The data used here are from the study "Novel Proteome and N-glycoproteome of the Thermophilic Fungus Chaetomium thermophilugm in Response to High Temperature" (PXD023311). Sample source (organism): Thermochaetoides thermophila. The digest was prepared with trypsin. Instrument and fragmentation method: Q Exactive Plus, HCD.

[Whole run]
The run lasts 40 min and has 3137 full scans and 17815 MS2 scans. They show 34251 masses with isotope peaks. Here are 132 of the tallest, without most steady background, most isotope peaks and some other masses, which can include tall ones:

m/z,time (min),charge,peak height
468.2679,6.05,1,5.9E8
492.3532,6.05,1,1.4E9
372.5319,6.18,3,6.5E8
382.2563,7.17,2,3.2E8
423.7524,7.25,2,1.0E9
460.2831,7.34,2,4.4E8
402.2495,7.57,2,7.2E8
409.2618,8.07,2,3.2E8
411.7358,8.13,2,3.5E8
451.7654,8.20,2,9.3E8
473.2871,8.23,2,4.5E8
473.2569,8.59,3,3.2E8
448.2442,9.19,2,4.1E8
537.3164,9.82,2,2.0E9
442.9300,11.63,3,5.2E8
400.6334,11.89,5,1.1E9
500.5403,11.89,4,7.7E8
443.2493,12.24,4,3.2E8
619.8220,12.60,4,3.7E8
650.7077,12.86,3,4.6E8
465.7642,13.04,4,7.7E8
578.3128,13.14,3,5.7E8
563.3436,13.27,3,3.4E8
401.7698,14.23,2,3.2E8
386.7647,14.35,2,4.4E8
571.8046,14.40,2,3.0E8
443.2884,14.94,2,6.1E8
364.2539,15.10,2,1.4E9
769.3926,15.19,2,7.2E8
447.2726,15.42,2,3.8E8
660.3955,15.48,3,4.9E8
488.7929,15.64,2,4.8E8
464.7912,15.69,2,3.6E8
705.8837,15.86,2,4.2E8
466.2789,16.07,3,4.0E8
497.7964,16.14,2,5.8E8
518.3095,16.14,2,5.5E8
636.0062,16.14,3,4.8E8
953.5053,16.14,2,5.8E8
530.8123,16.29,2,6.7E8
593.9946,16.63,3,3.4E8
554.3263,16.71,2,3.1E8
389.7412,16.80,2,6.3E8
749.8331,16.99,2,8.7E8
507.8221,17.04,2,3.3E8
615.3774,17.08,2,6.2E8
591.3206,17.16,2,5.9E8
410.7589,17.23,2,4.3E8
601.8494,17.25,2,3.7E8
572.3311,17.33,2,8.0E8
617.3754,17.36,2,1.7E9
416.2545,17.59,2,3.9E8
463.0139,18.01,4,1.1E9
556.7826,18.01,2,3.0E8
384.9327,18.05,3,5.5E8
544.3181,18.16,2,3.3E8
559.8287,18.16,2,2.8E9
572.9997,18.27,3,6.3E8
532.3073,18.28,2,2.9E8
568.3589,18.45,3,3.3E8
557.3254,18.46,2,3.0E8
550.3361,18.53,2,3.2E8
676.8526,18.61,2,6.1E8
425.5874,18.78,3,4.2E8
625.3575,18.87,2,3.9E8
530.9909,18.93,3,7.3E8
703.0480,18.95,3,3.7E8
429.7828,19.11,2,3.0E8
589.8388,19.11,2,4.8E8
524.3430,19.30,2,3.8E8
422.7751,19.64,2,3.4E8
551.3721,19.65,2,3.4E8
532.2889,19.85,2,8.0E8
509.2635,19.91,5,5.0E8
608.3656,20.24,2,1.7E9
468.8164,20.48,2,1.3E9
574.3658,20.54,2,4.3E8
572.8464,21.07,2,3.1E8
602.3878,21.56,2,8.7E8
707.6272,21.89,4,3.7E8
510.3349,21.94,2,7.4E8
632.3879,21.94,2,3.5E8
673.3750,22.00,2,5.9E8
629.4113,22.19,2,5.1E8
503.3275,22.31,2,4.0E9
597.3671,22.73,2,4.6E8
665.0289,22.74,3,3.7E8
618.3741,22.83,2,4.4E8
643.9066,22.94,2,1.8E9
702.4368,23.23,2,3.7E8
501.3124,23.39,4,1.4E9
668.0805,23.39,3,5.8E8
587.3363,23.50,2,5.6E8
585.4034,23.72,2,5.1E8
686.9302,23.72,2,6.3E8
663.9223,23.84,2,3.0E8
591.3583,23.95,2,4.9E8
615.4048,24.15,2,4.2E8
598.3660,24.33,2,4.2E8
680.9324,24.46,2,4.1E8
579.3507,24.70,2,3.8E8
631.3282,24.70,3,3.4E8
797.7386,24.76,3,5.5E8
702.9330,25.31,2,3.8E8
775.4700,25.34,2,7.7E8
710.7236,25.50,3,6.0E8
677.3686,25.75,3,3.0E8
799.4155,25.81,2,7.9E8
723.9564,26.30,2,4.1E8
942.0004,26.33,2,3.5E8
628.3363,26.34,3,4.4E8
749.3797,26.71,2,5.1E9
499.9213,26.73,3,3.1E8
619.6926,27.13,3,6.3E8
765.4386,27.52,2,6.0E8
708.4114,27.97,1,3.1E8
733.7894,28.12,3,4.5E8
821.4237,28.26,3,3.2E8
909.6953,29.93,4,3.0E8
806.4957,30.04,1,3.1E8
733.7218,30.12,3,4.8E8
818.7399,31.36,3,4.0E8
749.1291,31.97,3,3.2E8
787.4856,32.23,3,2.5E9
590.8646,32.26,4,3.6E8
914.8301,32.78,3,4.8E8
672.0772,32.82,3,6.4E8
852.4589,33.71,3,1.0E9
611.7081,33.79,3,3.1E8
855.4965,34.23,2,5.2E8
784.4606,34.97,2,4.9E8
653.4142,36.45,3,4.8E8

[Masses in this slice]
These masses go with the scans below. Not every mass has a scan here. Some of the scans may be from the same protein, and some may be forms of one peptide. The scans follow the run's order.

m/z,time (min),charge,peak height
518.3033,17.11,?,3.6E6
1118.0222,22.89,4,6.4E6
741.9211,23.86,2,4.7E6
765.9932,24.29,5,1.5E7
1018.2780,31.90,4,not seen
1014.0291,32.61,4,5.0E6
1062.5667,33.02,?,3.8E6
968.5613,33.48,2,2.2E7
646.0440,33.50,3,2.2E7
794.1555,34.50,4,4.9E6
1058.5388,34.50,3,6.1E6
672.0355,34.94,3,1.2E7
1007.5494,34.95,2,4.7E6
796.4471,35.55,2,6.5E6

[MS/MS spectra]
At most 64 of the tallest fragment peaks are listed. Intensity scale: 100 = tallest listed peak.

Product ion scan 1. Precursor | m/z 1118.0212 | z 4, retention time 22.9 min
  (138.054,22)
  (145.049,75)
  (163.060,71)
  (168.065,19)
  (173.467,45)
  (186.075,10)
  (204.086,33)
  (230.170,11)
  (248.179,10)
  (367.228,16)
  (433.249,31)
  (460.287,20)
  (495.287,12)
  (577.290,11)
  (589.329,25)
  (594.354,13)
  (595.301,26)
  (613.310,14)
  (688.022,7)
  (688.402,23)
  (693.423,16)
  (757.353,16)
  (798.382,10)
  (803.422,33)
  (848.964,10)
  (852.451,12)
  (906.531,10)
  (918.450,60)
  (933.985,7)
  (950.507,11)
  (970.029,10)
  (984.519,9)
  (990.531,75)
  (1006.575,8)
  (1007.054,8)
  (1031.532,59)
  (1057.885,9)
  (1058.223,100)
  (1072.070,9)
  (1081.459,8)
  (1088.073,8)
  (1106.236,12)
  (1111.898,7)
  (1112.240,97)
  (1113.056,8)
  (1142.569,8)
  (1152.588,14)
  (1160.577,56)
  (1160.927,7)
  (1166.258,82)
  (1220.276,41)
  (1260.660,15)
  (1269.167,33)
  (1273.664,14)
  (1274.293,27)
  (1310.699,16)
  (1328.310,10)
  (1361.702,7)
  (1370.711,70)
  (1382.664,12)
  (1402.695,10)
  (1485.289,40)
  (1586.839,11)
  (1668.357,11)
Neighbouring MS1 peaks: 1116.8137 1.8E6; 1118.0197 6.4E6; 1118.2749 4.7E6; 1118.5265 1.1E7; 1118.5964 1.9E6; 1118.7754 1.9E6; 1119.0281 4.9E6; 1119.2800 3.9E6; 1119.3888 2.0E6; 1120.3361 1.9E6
Assignments: oxonium HexNAc fragment = 138.054; oxonium HexNAc-2H2O = 168.065; oxonium HexNAc-H2O = 186.075; oxonium HexNAc = 204.086; cleaved tag = 230.170; b1 = 367.228; y4 = 460.287; b2 = 495.287; y5 = 589.329; b3 = 594.354; y6 = 688.402; b4 = 693.423; y7 = 803.422; b6 = 906.531; y8 = 918.450; y9 = 1031.532; y10-H2O = 1142.569; y10 = 1160.577; Y0++ = 1269.167; y11 = 1273.664; Y1++ = 1370.711; y12 = 1402.695
Suggested sequence: (tmt)-HQVVNVTQEIEIDDVEALTR carrying about 1931 Da of N-glycan of unsettled composition, taking the precursor as the M+1 isotope peak
Chance of being right: 90%
From: Uncharacterized protein (CTHT_0003710, G0RZP6, Chaetomium thermophilum)

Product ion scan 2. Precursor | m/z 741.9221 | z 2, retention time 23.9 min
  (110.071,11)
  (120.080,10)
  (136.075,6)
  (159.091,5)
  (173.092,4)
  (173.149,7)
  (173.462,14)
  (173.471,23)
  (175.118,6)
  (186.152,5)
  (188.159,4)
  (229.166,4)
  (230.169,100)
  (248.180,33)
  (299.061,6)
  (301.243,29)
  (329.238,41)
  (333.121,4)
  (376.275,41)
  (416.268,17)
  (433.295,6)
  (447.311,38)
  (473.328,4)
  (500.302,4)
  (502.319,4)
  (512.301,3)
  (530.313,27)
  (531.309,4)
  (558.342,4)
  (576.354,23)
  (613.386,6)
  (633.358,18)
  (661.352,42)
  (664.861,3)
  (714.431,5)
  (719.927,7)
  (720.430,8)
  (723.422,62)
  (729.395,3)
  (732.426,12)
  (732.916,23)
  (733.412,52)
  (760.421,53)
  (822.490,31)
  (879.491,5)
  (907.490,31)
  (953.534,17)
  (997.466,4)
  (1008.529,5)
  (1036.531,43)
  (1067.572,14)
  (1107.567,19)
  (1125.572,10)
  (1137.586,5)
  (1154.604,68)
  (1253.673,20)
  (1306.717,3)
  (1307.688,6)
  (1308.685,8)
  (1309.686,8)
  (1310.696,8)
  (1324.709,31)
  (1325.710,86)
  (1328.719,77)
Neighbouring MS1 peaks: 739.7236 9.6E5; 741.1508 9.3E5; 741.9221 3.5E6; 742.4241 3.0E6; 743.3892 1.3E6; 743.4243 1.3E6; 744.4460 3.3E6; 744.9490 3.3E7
Assignments: imm. F = 120.080; cleaved tag = 230.169; a1 = 301.243; b1 = 329.238; internal-SNM = 333.121; y1 = 376.275; b2 = 416.268; y2 = 447.311; a3 = 502.319; b3-H2O = 512.301; b3 = 530.313; y3-H2O = 558.342; y3 = 576.354; a4 = 633.358; b4 = 661.352; y4 = 723.422; a5 = 732.426; prec-H2O++ = 732.916; prec-NH3++ = 733.412; b5 = 760.421; y5 = 822.490; a6 = 879.491; b6 = 907.490; y6 = 953.534; a7 = 1008.529; b7 = 1036.531; y7 = 1067.572; b8 = 1107.567; y8-NH3 = 1137.586; y8 = 1154.604
Suggested sequence: (tmt)-VSNMVFEAK(tmt)
Chance of being right: 99%
From: ADP-ribosylation factor GTPase-activating protein (CTHT_0054320, G0SBP6, Chaetomium thermophilum)

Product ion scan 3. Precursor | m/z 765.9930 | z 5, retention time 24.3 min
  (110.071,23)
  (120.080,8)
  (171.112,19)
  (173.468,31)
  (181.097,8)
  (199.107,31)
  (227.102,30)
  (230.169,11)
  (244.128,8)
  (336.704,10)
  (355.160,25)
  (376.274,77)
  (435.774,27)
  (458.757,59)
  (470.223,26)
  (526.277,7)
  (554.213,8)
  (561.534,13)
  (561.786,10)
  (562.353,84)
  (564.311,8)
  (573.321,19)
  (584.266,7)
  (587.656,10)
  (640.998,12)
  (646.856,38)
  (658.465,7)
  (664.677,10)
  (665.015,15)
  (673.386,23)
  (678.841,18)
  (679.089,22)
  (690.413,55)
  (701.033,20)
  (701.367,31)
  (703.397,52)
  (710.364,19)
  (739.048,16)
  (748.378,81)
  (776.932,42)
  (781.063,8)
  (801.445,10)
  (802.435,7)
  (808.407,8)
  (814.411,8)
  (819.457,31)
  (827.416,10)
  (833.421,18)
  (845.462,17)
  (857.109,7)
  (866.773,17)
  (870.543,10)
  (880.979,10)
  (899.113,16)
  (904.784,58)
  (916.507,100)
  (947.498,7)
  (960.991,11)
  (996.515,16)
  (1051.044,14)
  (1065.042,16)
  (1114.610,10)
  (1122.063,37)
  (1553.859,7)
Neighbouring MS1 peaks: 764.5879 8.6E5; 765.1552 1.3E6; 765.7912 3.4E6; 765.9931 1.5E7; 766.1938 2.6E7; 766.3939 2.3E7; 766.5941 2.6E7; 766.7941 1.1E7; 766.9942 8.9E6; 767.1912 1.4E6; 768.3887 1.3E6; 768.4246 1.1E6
Assignments: nothing assigned
Suggested sequence: no reliable match

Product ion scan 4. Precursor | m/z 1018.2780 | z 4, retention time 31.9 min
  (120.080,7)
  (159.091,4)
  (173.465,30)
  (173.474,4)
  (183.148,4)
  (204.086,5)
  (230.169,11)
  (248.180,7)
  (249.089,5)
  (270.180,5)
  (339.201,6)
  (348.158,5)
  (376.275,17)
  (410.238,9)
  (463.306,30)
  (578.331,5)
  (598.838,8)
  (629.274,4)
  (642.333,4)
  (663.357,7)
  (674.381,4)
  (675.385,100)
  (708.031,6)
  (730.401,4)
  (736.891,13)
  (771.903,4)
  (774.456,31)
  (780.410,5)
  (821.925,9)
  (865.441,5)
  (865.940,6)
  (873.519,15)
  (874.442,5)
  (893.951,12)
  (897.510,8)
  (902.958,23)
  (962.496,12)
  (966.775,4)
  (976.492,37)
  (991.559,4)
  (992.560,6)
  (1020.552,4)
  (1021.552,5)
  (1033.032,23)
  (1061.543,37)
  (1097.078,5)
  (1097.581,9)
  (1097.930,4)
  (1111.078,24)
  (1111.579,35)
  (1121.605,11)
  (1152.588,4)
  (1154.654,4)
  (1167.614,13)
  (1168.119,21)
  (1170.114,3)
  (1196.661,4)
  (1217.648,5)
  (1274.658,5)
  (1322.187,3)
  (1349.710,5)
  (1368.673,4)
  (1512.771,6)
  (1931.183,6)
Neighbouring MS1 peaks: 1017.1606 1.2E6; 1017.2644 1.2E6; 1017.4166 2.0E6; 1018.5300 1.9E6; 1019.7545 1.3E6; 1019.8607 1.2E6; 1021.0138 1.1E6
Assignments: imm. F = 120.080; cleaved tag = 230.169; internal-TM(ox) = 249.089; internal-IGV = 270.180; internal-VTM(ox) = 348.158; y1 = 376.275; y2 = 463.306; y3 = 578.331; b6++ = 598.838; b7++ = 663.357; y4 = 675.385; b15+++ = 708.031; b8++ = 736.891; b9-NH3++ = 771.903; y5 = 774.456; b9++ = 780.410; b10-H2O++ = 821.925; b11-H2O++ = 865.441; b11-NH3++ = 865.940; y6 = 873.519; b11++ = 874.442; b12-H2O++ = 893.951; b12++ = 902.958; b13++ = 976.492; y7 = 1020.552; y7 M+1 = 1021.552; b14++ = 1033.032; b15++ = 1061.543; b16++ = 1111.078; b16++ M+1 = 1111.579; y8 = 1121.605; y20-H2O++ = 1152.588; b17++ = 1167.614; b17++ M+1 = 1168.119; b6 = 1196.661; b19++ = 1274.658
Suggested sequence: (tmt)-K(tmt)HEEVDEFSTSGFIGVIVDGEDVTM(ox)VVPDSK(tmt) selected as M+1
Chance of being right: 99%
From: Branched-chain amino acid aminotransferase-like protein (CTHT_0055720, G0SC31, Chaetomium thermophilum)

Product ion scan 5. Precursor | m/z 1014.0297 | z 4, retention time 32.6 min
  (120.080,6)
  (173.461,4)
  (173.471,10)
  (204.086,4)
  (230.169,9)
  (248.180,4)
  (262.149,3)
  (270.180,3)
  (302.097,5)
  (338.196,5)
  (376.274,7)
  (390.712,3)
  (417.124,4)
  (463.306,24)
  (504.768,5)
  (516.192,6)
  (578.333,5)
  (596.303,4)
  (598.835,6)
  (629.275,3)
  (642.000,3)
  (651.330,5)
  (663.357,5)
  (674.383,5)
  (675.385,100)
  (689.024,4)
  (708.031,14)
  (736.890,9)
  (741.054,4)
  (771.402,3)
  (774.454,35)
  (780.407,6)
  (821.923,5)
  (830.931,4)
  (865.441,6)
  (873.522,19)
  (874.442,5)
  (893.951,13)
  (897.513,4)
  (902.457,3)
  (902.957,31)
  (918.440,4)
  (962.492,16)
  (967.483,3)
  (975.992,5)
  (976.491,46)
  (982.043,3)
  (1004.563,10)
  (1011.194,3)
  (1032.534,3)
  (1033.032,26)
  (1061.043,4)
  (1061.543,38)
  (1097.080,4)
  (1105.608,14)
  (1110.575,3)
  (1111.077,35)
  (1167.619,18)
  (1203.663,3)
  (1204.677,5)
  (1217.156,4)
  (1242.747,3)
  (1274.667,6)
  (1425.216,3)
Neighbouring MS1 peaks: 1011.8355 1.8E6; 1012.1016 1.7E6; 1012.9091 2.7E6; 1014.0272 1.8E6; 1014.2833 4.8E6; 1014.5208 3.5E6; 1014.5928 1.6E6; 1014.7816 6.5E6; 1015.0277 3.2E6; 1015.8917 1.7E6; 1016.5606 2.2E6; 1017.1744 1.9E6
Assignments: imm. F = 120.080; cleaved tag = 230.169; internal-IGV = 270.180; internal-DGE = 302.097; y4++ = 338.196; y1 = 376.274; internal-DGED = 417.124; y2 = 463.306; y3 = 578.333; b6++ = 598.835; b13+++ = 651.330; b7++ = 663.357; y4 = 675.385; b14+++ = 689.024; b15+++ = 708.031; b8++ = 736.890; b16+++ = 741.054; b9-H2O++ = 771.402; y5 = 774.454; b9++ = 780.407; b10-H2O++ = 821.923; b10++ = 830.931; b11-H2O++ = 865.441; y6 = 873.522; b11++ = 874.442; b12-H2O++ = 893.951; b12++ = 902.957; b13-H2O++ = 967.483; b13++ = 976.491; y7 = 1004.563; b14++ = 1033.032; b15++ = 1061.543; y8 = 1105.608; b16++ = 1111.077; b17++ = 1167.619; y9 = 1204.677; b18++ = 1217.156; b19++ = 1274.667; b22++ = 1425.216
Suggested sequence: (tmt)-K(tmt)HEEVDEFSTSGFIGVIVDGEDVTMVVPDSK(tmt)
Chance of being right: 99%
From: Branched-chain amino acid aminotransferase-like protein (CTHT_0055720, G0SC31, Chaetomium thermophilum)

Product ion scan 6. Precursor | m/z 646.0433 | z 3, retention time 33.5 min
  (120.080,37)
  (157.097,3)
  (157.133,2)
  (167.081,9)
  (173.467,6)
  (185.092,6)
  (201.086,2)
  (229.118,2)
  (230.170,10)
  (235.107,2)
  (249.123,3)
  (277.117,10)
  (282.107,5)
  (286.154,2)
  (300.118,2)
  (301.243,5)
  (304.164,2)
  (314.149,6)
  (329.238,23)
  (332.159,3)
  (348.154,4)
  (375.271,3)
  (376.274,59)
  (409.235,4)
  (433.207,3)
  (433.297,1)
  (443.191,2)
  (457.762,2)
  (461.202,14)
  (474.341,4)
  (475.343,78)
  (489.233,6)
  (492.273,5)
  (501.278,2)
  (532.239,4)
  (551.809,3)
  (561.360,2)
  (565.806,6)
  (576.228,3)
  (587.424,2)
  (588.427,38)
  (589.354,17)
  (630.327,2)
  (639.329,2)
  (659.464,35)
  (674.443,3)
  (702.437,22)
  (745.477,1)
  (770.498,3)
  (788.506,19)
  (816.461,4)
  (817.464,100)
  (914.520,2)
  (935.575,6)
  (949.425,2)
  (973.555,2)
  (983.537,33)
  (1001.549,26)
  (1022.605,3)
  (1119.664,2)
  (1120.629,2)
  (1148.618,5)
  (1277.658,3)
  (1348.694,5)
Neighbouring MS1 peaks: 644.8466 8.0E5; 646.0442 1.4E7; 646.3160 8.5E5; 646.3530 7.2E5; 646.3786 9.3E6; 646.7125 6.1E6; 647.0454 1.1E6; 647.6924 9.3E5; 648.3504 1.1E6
Assignments: imm. F = 120.080; internal-PS-CO = 157.097; internal-PS-H2O = 167.081; internal-PS = 185.092; internal-EA = 201.086; internal-LD = 229.118; cleaved tag = 230.170; internal-SF = 235.107; internal-FE-CO = 249.123; internal-FE = 277.117; internal-DPS-H2O = 282.107; internal-DPS = 300.118; a1 = 301.243; internal-PSF-H2O = 314.149; b1 = 329.238; internal-PSF = 332.159; internal-FEA = 348.154; y1 = 376.274; internal-PSFE = 461.202; y2 = 475.343; internal-PYLD = 489.233; internal-PSFEA = 532.239; a3 = 561.360; y3 = 588.427; b3 = 589.354; y4 = 659.464; a4 = 674.443; b4 = 702.437; y5-H2O = 770.498; y5 = 788.506; b5 = 817.464; b6 = 914.520; y6 = 935.575; a7 = 973.555; b7-H2O = 983.537; b7 = 1001.549; y7 = 1022.605; y8 = 1119.664; b8 = 1148.618; b9 = 1277.658; b10 = 1348.694
Suggested sequence: (tmt)-VPYLDPSFEALVK(tmt)
Chance of being right: 99%
From: BAR domain-containing protein (CTHT_0069000, G0SH76, Chaetomium thermophilum)

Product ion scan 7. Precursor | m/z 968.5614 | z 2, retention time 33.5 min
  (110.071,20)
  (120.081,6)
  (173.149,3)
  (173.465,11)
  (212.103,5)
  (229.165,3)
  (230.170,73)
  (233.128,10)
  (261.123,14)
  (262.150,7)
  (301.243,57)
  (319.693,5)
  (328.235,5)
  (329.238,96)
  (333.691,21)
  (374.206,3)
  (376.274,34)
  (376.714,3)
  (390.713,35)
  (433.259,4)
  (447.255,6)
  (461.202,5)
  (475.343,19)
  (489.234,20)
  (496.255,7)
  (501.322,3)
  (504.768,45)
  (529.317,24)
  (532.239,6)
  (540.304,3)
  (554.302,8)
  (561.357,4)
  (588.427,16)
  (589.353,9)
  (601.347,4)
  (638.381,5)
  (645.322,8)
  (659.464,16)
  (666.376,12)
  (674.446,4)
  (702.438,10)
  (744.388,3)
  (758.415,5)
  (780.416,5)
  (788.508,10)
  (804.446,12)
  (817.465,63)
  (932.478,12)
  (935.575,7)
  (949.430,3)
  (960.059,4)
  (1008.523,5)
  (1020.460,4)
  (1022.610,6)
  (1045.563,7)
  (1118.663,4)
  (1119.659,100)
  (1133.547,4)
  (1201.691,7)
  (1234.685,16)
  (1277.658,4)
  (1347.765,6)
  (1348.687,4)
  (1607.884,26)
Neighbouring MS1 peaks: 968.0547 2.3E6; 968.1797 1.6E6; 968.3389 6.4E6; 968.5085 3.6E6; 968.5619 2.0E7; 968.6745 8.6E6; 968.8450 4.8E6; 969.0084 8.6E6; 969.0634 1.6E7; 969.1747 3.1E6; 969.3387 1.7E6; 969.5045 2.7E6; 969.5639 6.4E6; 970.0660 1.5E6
The same neutral mass as scan 6, in a different charge state and at about the same time. The peaks in common include that scan's y1, y2, y3, y4, y5, y6, y7 and y8.
Assignments: imm. F = 120.081; cleaved tag = 230.170; internal-PY-CO = 233.128; internal-PY = 261.123; a1 = 301.243; b1 = 329.238; internal-PYL = 374.206; y1 = 376.274; internal-PSFE = 461.202; y2 = 475.343; internal-PYLD = 489.234; internal-PSFEA = 532.239; a3 = 561.357; y3 = 588.427; b3 = 589.353; internal-PSFEAL = 645.322; y4 = 659.464; a4 = 674.446; b4 = 702.438; y5 = 788.508; y12++ = 804.446; b5 = 817.465; y6 = 935.575; y7 = 1022.610; y8 = 1119.659; y9 = 1234.685; b9 = 1277.658; y10 = 1347.765; b10 = 1348.687; y12 = 1607.884
Suggested sequence: (tmt)-VPYLDPSFEALVK(tmt)
Chance of being right: 99%
From: BAR domain-containing protein (CTHT_0069000, G0SH76, Chaetomium thermophilum)

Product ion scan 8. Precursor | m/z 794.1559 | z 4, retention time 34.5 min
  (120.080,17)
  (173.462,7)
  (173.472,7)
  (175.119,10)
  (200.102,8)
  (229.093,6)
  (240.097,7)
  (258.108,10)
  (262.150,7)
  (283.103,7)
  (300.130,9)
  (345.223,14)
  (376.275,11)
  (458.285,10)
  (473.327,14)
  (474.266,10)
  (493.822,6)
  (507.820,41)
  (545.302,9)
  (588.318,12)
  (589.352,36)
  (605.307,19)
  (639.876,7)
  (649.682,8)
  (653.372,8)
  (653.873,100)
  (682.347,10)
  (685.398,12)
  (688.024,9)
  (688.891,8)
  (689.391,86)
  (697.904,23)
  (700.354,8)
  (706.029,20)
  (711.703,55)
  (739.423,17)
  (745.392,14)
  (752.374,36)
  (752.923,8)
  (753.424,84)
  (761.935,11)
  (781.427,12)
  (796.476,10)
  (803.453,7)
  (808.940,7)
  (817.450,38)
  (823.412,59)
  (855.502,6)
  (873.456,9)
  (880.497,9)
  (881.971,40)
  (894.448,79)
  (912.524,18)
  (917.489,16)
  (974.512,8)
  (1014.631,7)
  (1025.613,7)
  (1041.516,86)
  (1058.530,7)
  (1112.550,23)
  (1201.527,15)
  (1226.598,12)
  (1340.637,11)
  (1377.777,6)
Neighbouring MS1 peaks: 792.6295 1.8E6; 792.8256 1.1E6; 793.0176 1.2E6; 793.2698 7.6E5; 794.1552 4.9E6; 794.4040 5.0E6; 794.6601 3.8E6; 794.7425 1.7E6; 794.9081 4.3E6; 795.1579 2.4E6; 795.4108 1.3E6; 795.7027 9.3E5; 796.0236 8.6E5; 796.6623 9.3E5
Assignments: imm. F = 120.080; y1 = 175.119; internal-AQ = 200.102; internal-NN = 229.093; internal-EQ-H2O = 240.097; internal-EQ = 258.108; internal-ANN = 300.130; y3 = 345.223; b4++ = 458.285; y4 = 474.266; b5++ = 507.820; b6++ = 589.352; y5 = 605.307; b7++ = 653.873; b8++ = 689.391; y6 = 752.374; b9++ = 753.424; b10-NH3++ = 808.940; b10++ = 817.450; y7 = 823.412; b11-NH3++ = 873.456; b11++ = 881.971; y8 = 894.448; b12++ = 917.489; b13++ = 974.512; b5 = 1014.631; y9 = 1041.516; b15-NH3++ = 1058.530; y10 = 1112.550; y11 = 1226.598; y12 = 1340.637; b8 = 1377.777
Suggested sequence: (tmt)-K(tmt)AEQVYEAQQEANNAFAAFMEGLR
Chance of being right: 99%
From: ADP-ribosylation factor GTPase-activating protein (CTHT_0054320, G0SBP6, Chaetomium thermophilum)

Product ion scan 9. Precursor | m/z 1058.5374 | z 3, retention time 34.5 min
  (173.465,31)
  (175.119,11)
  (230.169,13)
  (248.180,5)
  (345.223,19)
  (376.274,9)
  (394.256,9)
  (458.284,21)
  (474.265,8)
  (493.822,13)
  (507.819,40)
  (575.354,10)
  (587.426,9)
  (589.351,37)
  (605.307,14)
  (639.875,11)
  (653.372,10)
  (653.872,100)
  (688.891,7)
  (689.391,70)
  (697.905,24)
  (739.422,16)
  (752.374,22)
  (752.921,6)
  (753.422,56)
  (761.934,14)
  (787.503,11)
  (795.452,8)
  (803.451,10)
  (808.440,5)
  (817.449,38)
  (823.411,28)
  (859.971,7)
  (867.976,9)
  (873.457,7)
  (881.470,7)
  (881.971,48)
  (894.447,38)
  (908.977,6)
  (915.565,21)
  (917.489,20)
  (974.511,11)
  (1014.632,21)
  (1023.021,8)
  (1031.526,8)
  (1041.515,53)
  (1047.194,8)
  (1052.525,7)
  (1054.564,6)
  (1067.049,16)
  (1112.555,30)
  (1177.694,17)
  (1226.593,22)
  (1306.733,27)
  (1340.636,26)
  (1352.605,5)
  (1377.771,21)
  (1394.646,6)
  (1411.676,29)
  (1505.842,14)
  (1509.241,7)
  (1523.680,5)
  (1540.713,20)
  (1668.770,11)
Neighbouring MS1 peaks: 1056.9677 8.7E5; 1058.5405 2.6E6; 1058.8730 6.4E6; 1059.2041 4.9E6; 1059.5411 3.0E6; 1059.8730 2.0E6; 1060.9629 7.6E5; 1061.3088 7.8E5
The same neutral mass as scan 8, at another charge and at about the same time. Recurring here: scan 8's y5, y6, y7, y8, y9, y10, y11 and y12.
Assignments: y1 = 175.119; cleaved tag = 230.169; y3 = 345.223; b3++ = 394.256; b4++ = 458.284; y4 = 474.265; b5++ = 507.819; b1 = 587.426; b6++ = 589.351; y5 = 605.307; b7++ = 653.872; b8++ = 689.391; y6 = 752.374; b9++ = 753.422; b3 = 787.503; b10-H2O++ = 808.440; b10++ = 817.449; y7 = 823.411; b11-NH3++ = 873.457; b11++ = 881.971; y8 = 894.447; b12-NH3++ = 908.977; b4 = 915.565; b12++ = 917.489; b13++ = 974.511; b5 = 1014.632; b14-NH3++ = 1023.021; b14++ = 1031.526; y9 = 1041.515; prec-H2O+++ = 1052.525; b15++ = 1067.049; y10 = 1112.555; b6 = 1177.694; y11 = 1226.593; b7 = 1306.733; y12 = 1340.636; b8 = 1377.771; y13-NH3 = 1394.646; y13 = 1411.676; b9 = 1505.842; y14-NH3 = 1523.680; y14 = 1540.713; y15 = 1668.770
Suggested sequence: (tmt)-K(tmt)AEQVYEAQQEANNAFAAFMEGLR
Chance of being right: 99%
From: ADP-ribosylation factor GTPase-activating protein (CTHT_0054320, G0SBP6, Chaetomium thermophilum)

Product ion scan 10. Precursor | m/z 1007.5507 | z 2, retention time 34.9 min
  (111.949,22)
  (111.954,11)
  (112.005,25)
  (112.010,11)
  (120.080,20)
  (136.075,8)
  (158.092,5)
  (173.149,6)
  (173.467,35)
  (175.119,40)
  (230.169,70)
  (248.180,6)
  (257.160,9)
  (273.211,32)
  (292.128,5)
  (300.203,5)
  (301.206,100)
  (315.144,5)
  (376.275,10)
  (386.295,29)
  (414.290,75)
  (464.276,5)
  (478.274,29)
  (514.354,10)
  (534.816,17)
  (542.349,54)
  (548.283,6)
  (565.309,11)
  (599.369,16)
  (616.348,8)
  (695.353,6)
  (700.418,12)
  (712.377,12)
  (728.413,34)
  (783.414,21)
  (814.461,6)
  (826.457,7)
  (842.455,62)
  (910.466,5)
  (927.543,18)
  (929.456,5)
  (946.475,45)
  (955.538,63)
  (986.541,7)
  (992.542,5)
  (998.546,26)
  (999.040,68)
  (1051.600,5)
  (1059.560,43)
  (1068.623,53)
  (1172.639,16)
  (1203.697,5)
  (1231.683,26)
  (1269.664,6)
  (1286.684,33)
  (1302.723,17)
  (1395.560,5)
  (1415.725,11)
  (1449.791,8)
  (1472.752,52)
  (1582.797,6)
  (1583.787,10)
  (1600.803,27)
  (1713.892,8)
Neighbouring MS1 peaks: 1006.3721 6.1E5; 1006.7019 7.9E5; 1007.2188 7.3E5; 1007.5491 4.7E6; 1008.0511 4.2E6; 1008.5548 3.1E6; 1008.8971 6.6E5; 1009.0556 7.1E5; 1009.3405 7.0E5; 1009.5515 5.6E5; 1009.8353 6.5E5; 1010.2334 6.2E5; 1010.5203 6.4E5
Assignments: imm. F = 120.080; imm. Y = 136.075; y1-NH3 = 158.092; y1 = 175.119; cleaved tag = 230.169; y2-NH3 = 257.160; a1 = 273.211; internal-FSG = 292.128; b1 = 301.206; a2 = 386.295; b2 = 414.290; y4 = 478.274; a3 = 514.354; b3 = 542.349; y5-NH3 = 548.283; y5 = 565.309; b4 = 599.369; y6-NH3 = 695.353; a5 = 700.418; y6 = 712.377; b5 = 728.413; y7 = 783.414; a6 = 814.461; b6 = 842.455; a7 = 927.543; y8-NH3 = 929.456; y8 = 946.475; b7 = 955.538; prec-H2O++ = 998.546; prec-NH3++ = 999.040; b8-NH3 = 1051.600; y9 = 1059.560; b8 = 1068.623; y10 = 1172.639; a9 = 1203.697; b9 = 1231.683; y11-NH3 = 1269.664; y11 = 1286.684; b10 = 1302.723; y12 = 1415.725; b11 = 1449.791; y13 = 1472.752; y14-H2O = 1582.797; y14-NH3 = 1583.787; y14 = 1600.803; y15 = 1713.892
Suggested sequence: (tmt)-AIQGENIIYAFSGFVR
Chance of being right: 99%
From: 40S ribosomal protein S21-like protein (CTHT_0074200, G0SI21, Chaetomium thermophilum)

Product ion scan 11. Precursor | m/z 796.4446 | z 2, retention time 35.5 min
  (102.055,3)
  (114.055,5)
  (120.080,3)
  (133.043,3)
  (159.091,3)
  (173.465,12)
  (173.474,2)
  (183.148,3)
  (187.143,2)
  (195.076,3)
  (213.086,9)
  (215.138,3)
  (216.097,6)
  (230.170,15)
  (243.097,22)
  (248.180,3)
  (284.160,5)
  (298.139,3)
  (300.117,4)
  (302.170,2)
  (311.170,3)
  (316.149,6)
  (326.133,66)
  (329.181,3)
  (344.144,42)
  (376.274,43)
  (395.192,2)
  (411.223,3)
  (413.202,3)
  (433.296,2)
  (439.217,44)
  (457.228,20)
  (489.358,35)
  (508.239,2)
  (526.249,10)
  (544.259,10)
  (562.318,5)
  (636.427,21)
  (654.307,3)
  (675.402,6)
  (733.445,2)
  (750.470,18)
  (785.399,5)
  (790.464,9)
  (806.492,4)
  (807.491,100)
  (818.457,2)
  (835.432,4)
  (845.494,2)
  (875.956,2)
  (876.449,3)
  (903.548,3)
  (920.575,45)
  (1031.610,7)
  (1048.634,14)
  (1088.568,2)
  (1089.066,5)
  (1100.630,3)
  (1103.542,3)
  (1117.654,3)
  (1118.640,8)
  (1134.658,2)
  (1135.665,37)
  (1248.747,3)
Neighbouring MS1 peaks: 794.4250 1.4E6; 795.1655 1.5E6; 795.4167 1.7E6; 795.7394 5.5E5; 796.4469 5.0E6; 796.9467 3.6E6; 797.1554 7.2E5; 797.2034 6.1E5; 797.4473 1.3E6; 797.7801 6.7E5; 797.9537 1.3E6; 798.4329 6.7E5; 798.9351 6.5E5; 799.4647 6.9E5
Assignments: imm. E = 102.055; b1 = 114.055; imm. F = 120.080; internal-TL-CO = 187.143; internal-TL = 215.138; internal-SQ = 216.097; cleaved tag = 230.170; b2 = 243.097; internal-TLS-H2O = 284.160; internal-TLS = 302.170; internal-LSQ-H2O = 311.170; a3 = 316.149; b3-H2O = 326.133; internal-LSQ = 329.181; b3 = 344.144; y1 = 376.274; b4-H2O = 439.217; b4 = 457.228; y2 = 489.358; b5-H2O = 526.249; b5 = 544.259; y3 = 636.427; b6-H2O = 654.307; y10++ = 675.402; y4-NH3 = 733.445; y4 = 750.470; b7 = 785.399; y5-NH3 = 790.464; y5 = 807.491; y6-NH3 = 903.548; y6 = 920.575; y7-NH3 = 1031.610; y7 = 1048.634; b10 = 1103.542; y8-H2O = 1117.654; y8-NH3 = 1118.640; y8 = 1135.665; y9 = 1248.747
Suggested sequence: (ac)-AETLSQLGNFLK(tmt)
Chance of being right: 99%
From: Uncharacterized protein (CTHT_0064890, G0SG35, Chaetomium thermophilum)

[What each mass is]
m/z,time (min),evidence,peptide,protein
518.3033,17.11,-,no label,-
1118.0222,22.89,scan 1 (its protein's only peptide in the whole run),"(tmt)-HQVVNVTQEIEIDDVEALTR with an N-glycan of about 1931 Da, composition not settled, taking the precursor as the M+1 isotope peak",Uncharacterized protein (G0RZP6) (rests on one peptide)
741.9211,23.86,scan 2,(tmt)-VSNMVFEAK(tmt),ADP-ribosylation factor GTPase-activating protein (G0SBP6)
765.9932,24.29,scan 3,no label,-
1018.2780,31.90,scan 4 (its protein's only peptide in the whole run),(tmt)-K(tmt)HEEVDEFSTSGFIGVIVDGEDVTM(ox)VVPDSK(tmt) selected as M+1,Branched-chain amino acid aminotransferase-like protein (G0SC31) (rests on one peptide)
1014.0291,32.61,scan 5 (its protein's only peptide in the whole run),(tmt)-K(tmt)HEEVDEFSTSGFIGVIVDGEDVTMVVPDSK(tmt),Branched-chain amino acid aminotransferase-like protein (G0SC31) (rests on one peptide)
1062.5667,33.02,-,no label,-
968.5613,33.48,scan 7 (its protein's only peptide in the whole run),(tmt)-VPYLDPSFEALVK(tmt),BAR domain-containing protein (G0SH76) (rests on one peptide)
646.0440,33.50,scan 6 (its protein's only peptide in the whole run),(tmt)-VPYLDPSFEALVK(tmt),BAR domain-containing protein (G0SH76) (rests on one peptide)
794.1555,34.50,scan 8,(tmt)-K(tmt)AEQVYEAQQEANNAFAAFMEGLR,ADP-ribosylation factor GTPase-activating protein (G0SBP6)
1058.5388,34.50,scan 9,(tmt)-K(tmt)AEQVYEAQQEANNAFAAFMEGLR,ADP-ribosylation factor GTPase-activating protein (G0SBP6)
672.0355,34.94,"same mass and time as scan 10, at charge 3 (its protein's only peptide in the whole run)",(tmt)-AIQGENIIYAFSGFVR,40S ribosomal protein S21-like protein (G0SI21) (rests on one peptide)
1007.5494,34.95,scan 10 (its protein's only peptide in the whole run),(tmt)-AIQGENIIYAFSGFVR,40S ribosomal protein S21-like protein (G0SI21) (rests on one peptide)
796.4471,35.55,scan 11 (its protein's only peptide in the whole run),(ac)-AETLSQLGNFLK(tmt),Uncharacterized protein (G0SG35) (rests on one peptide)

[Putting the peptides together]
- Scans 2, 8 and 9: 2 peptides of ADP-ribosylation factor GTPase-activating protein (CTHT_0054320, G0SBP6, Chaetomium thermophilum). These scans cover residues 272-295 and 823-831 of its 1058 residues.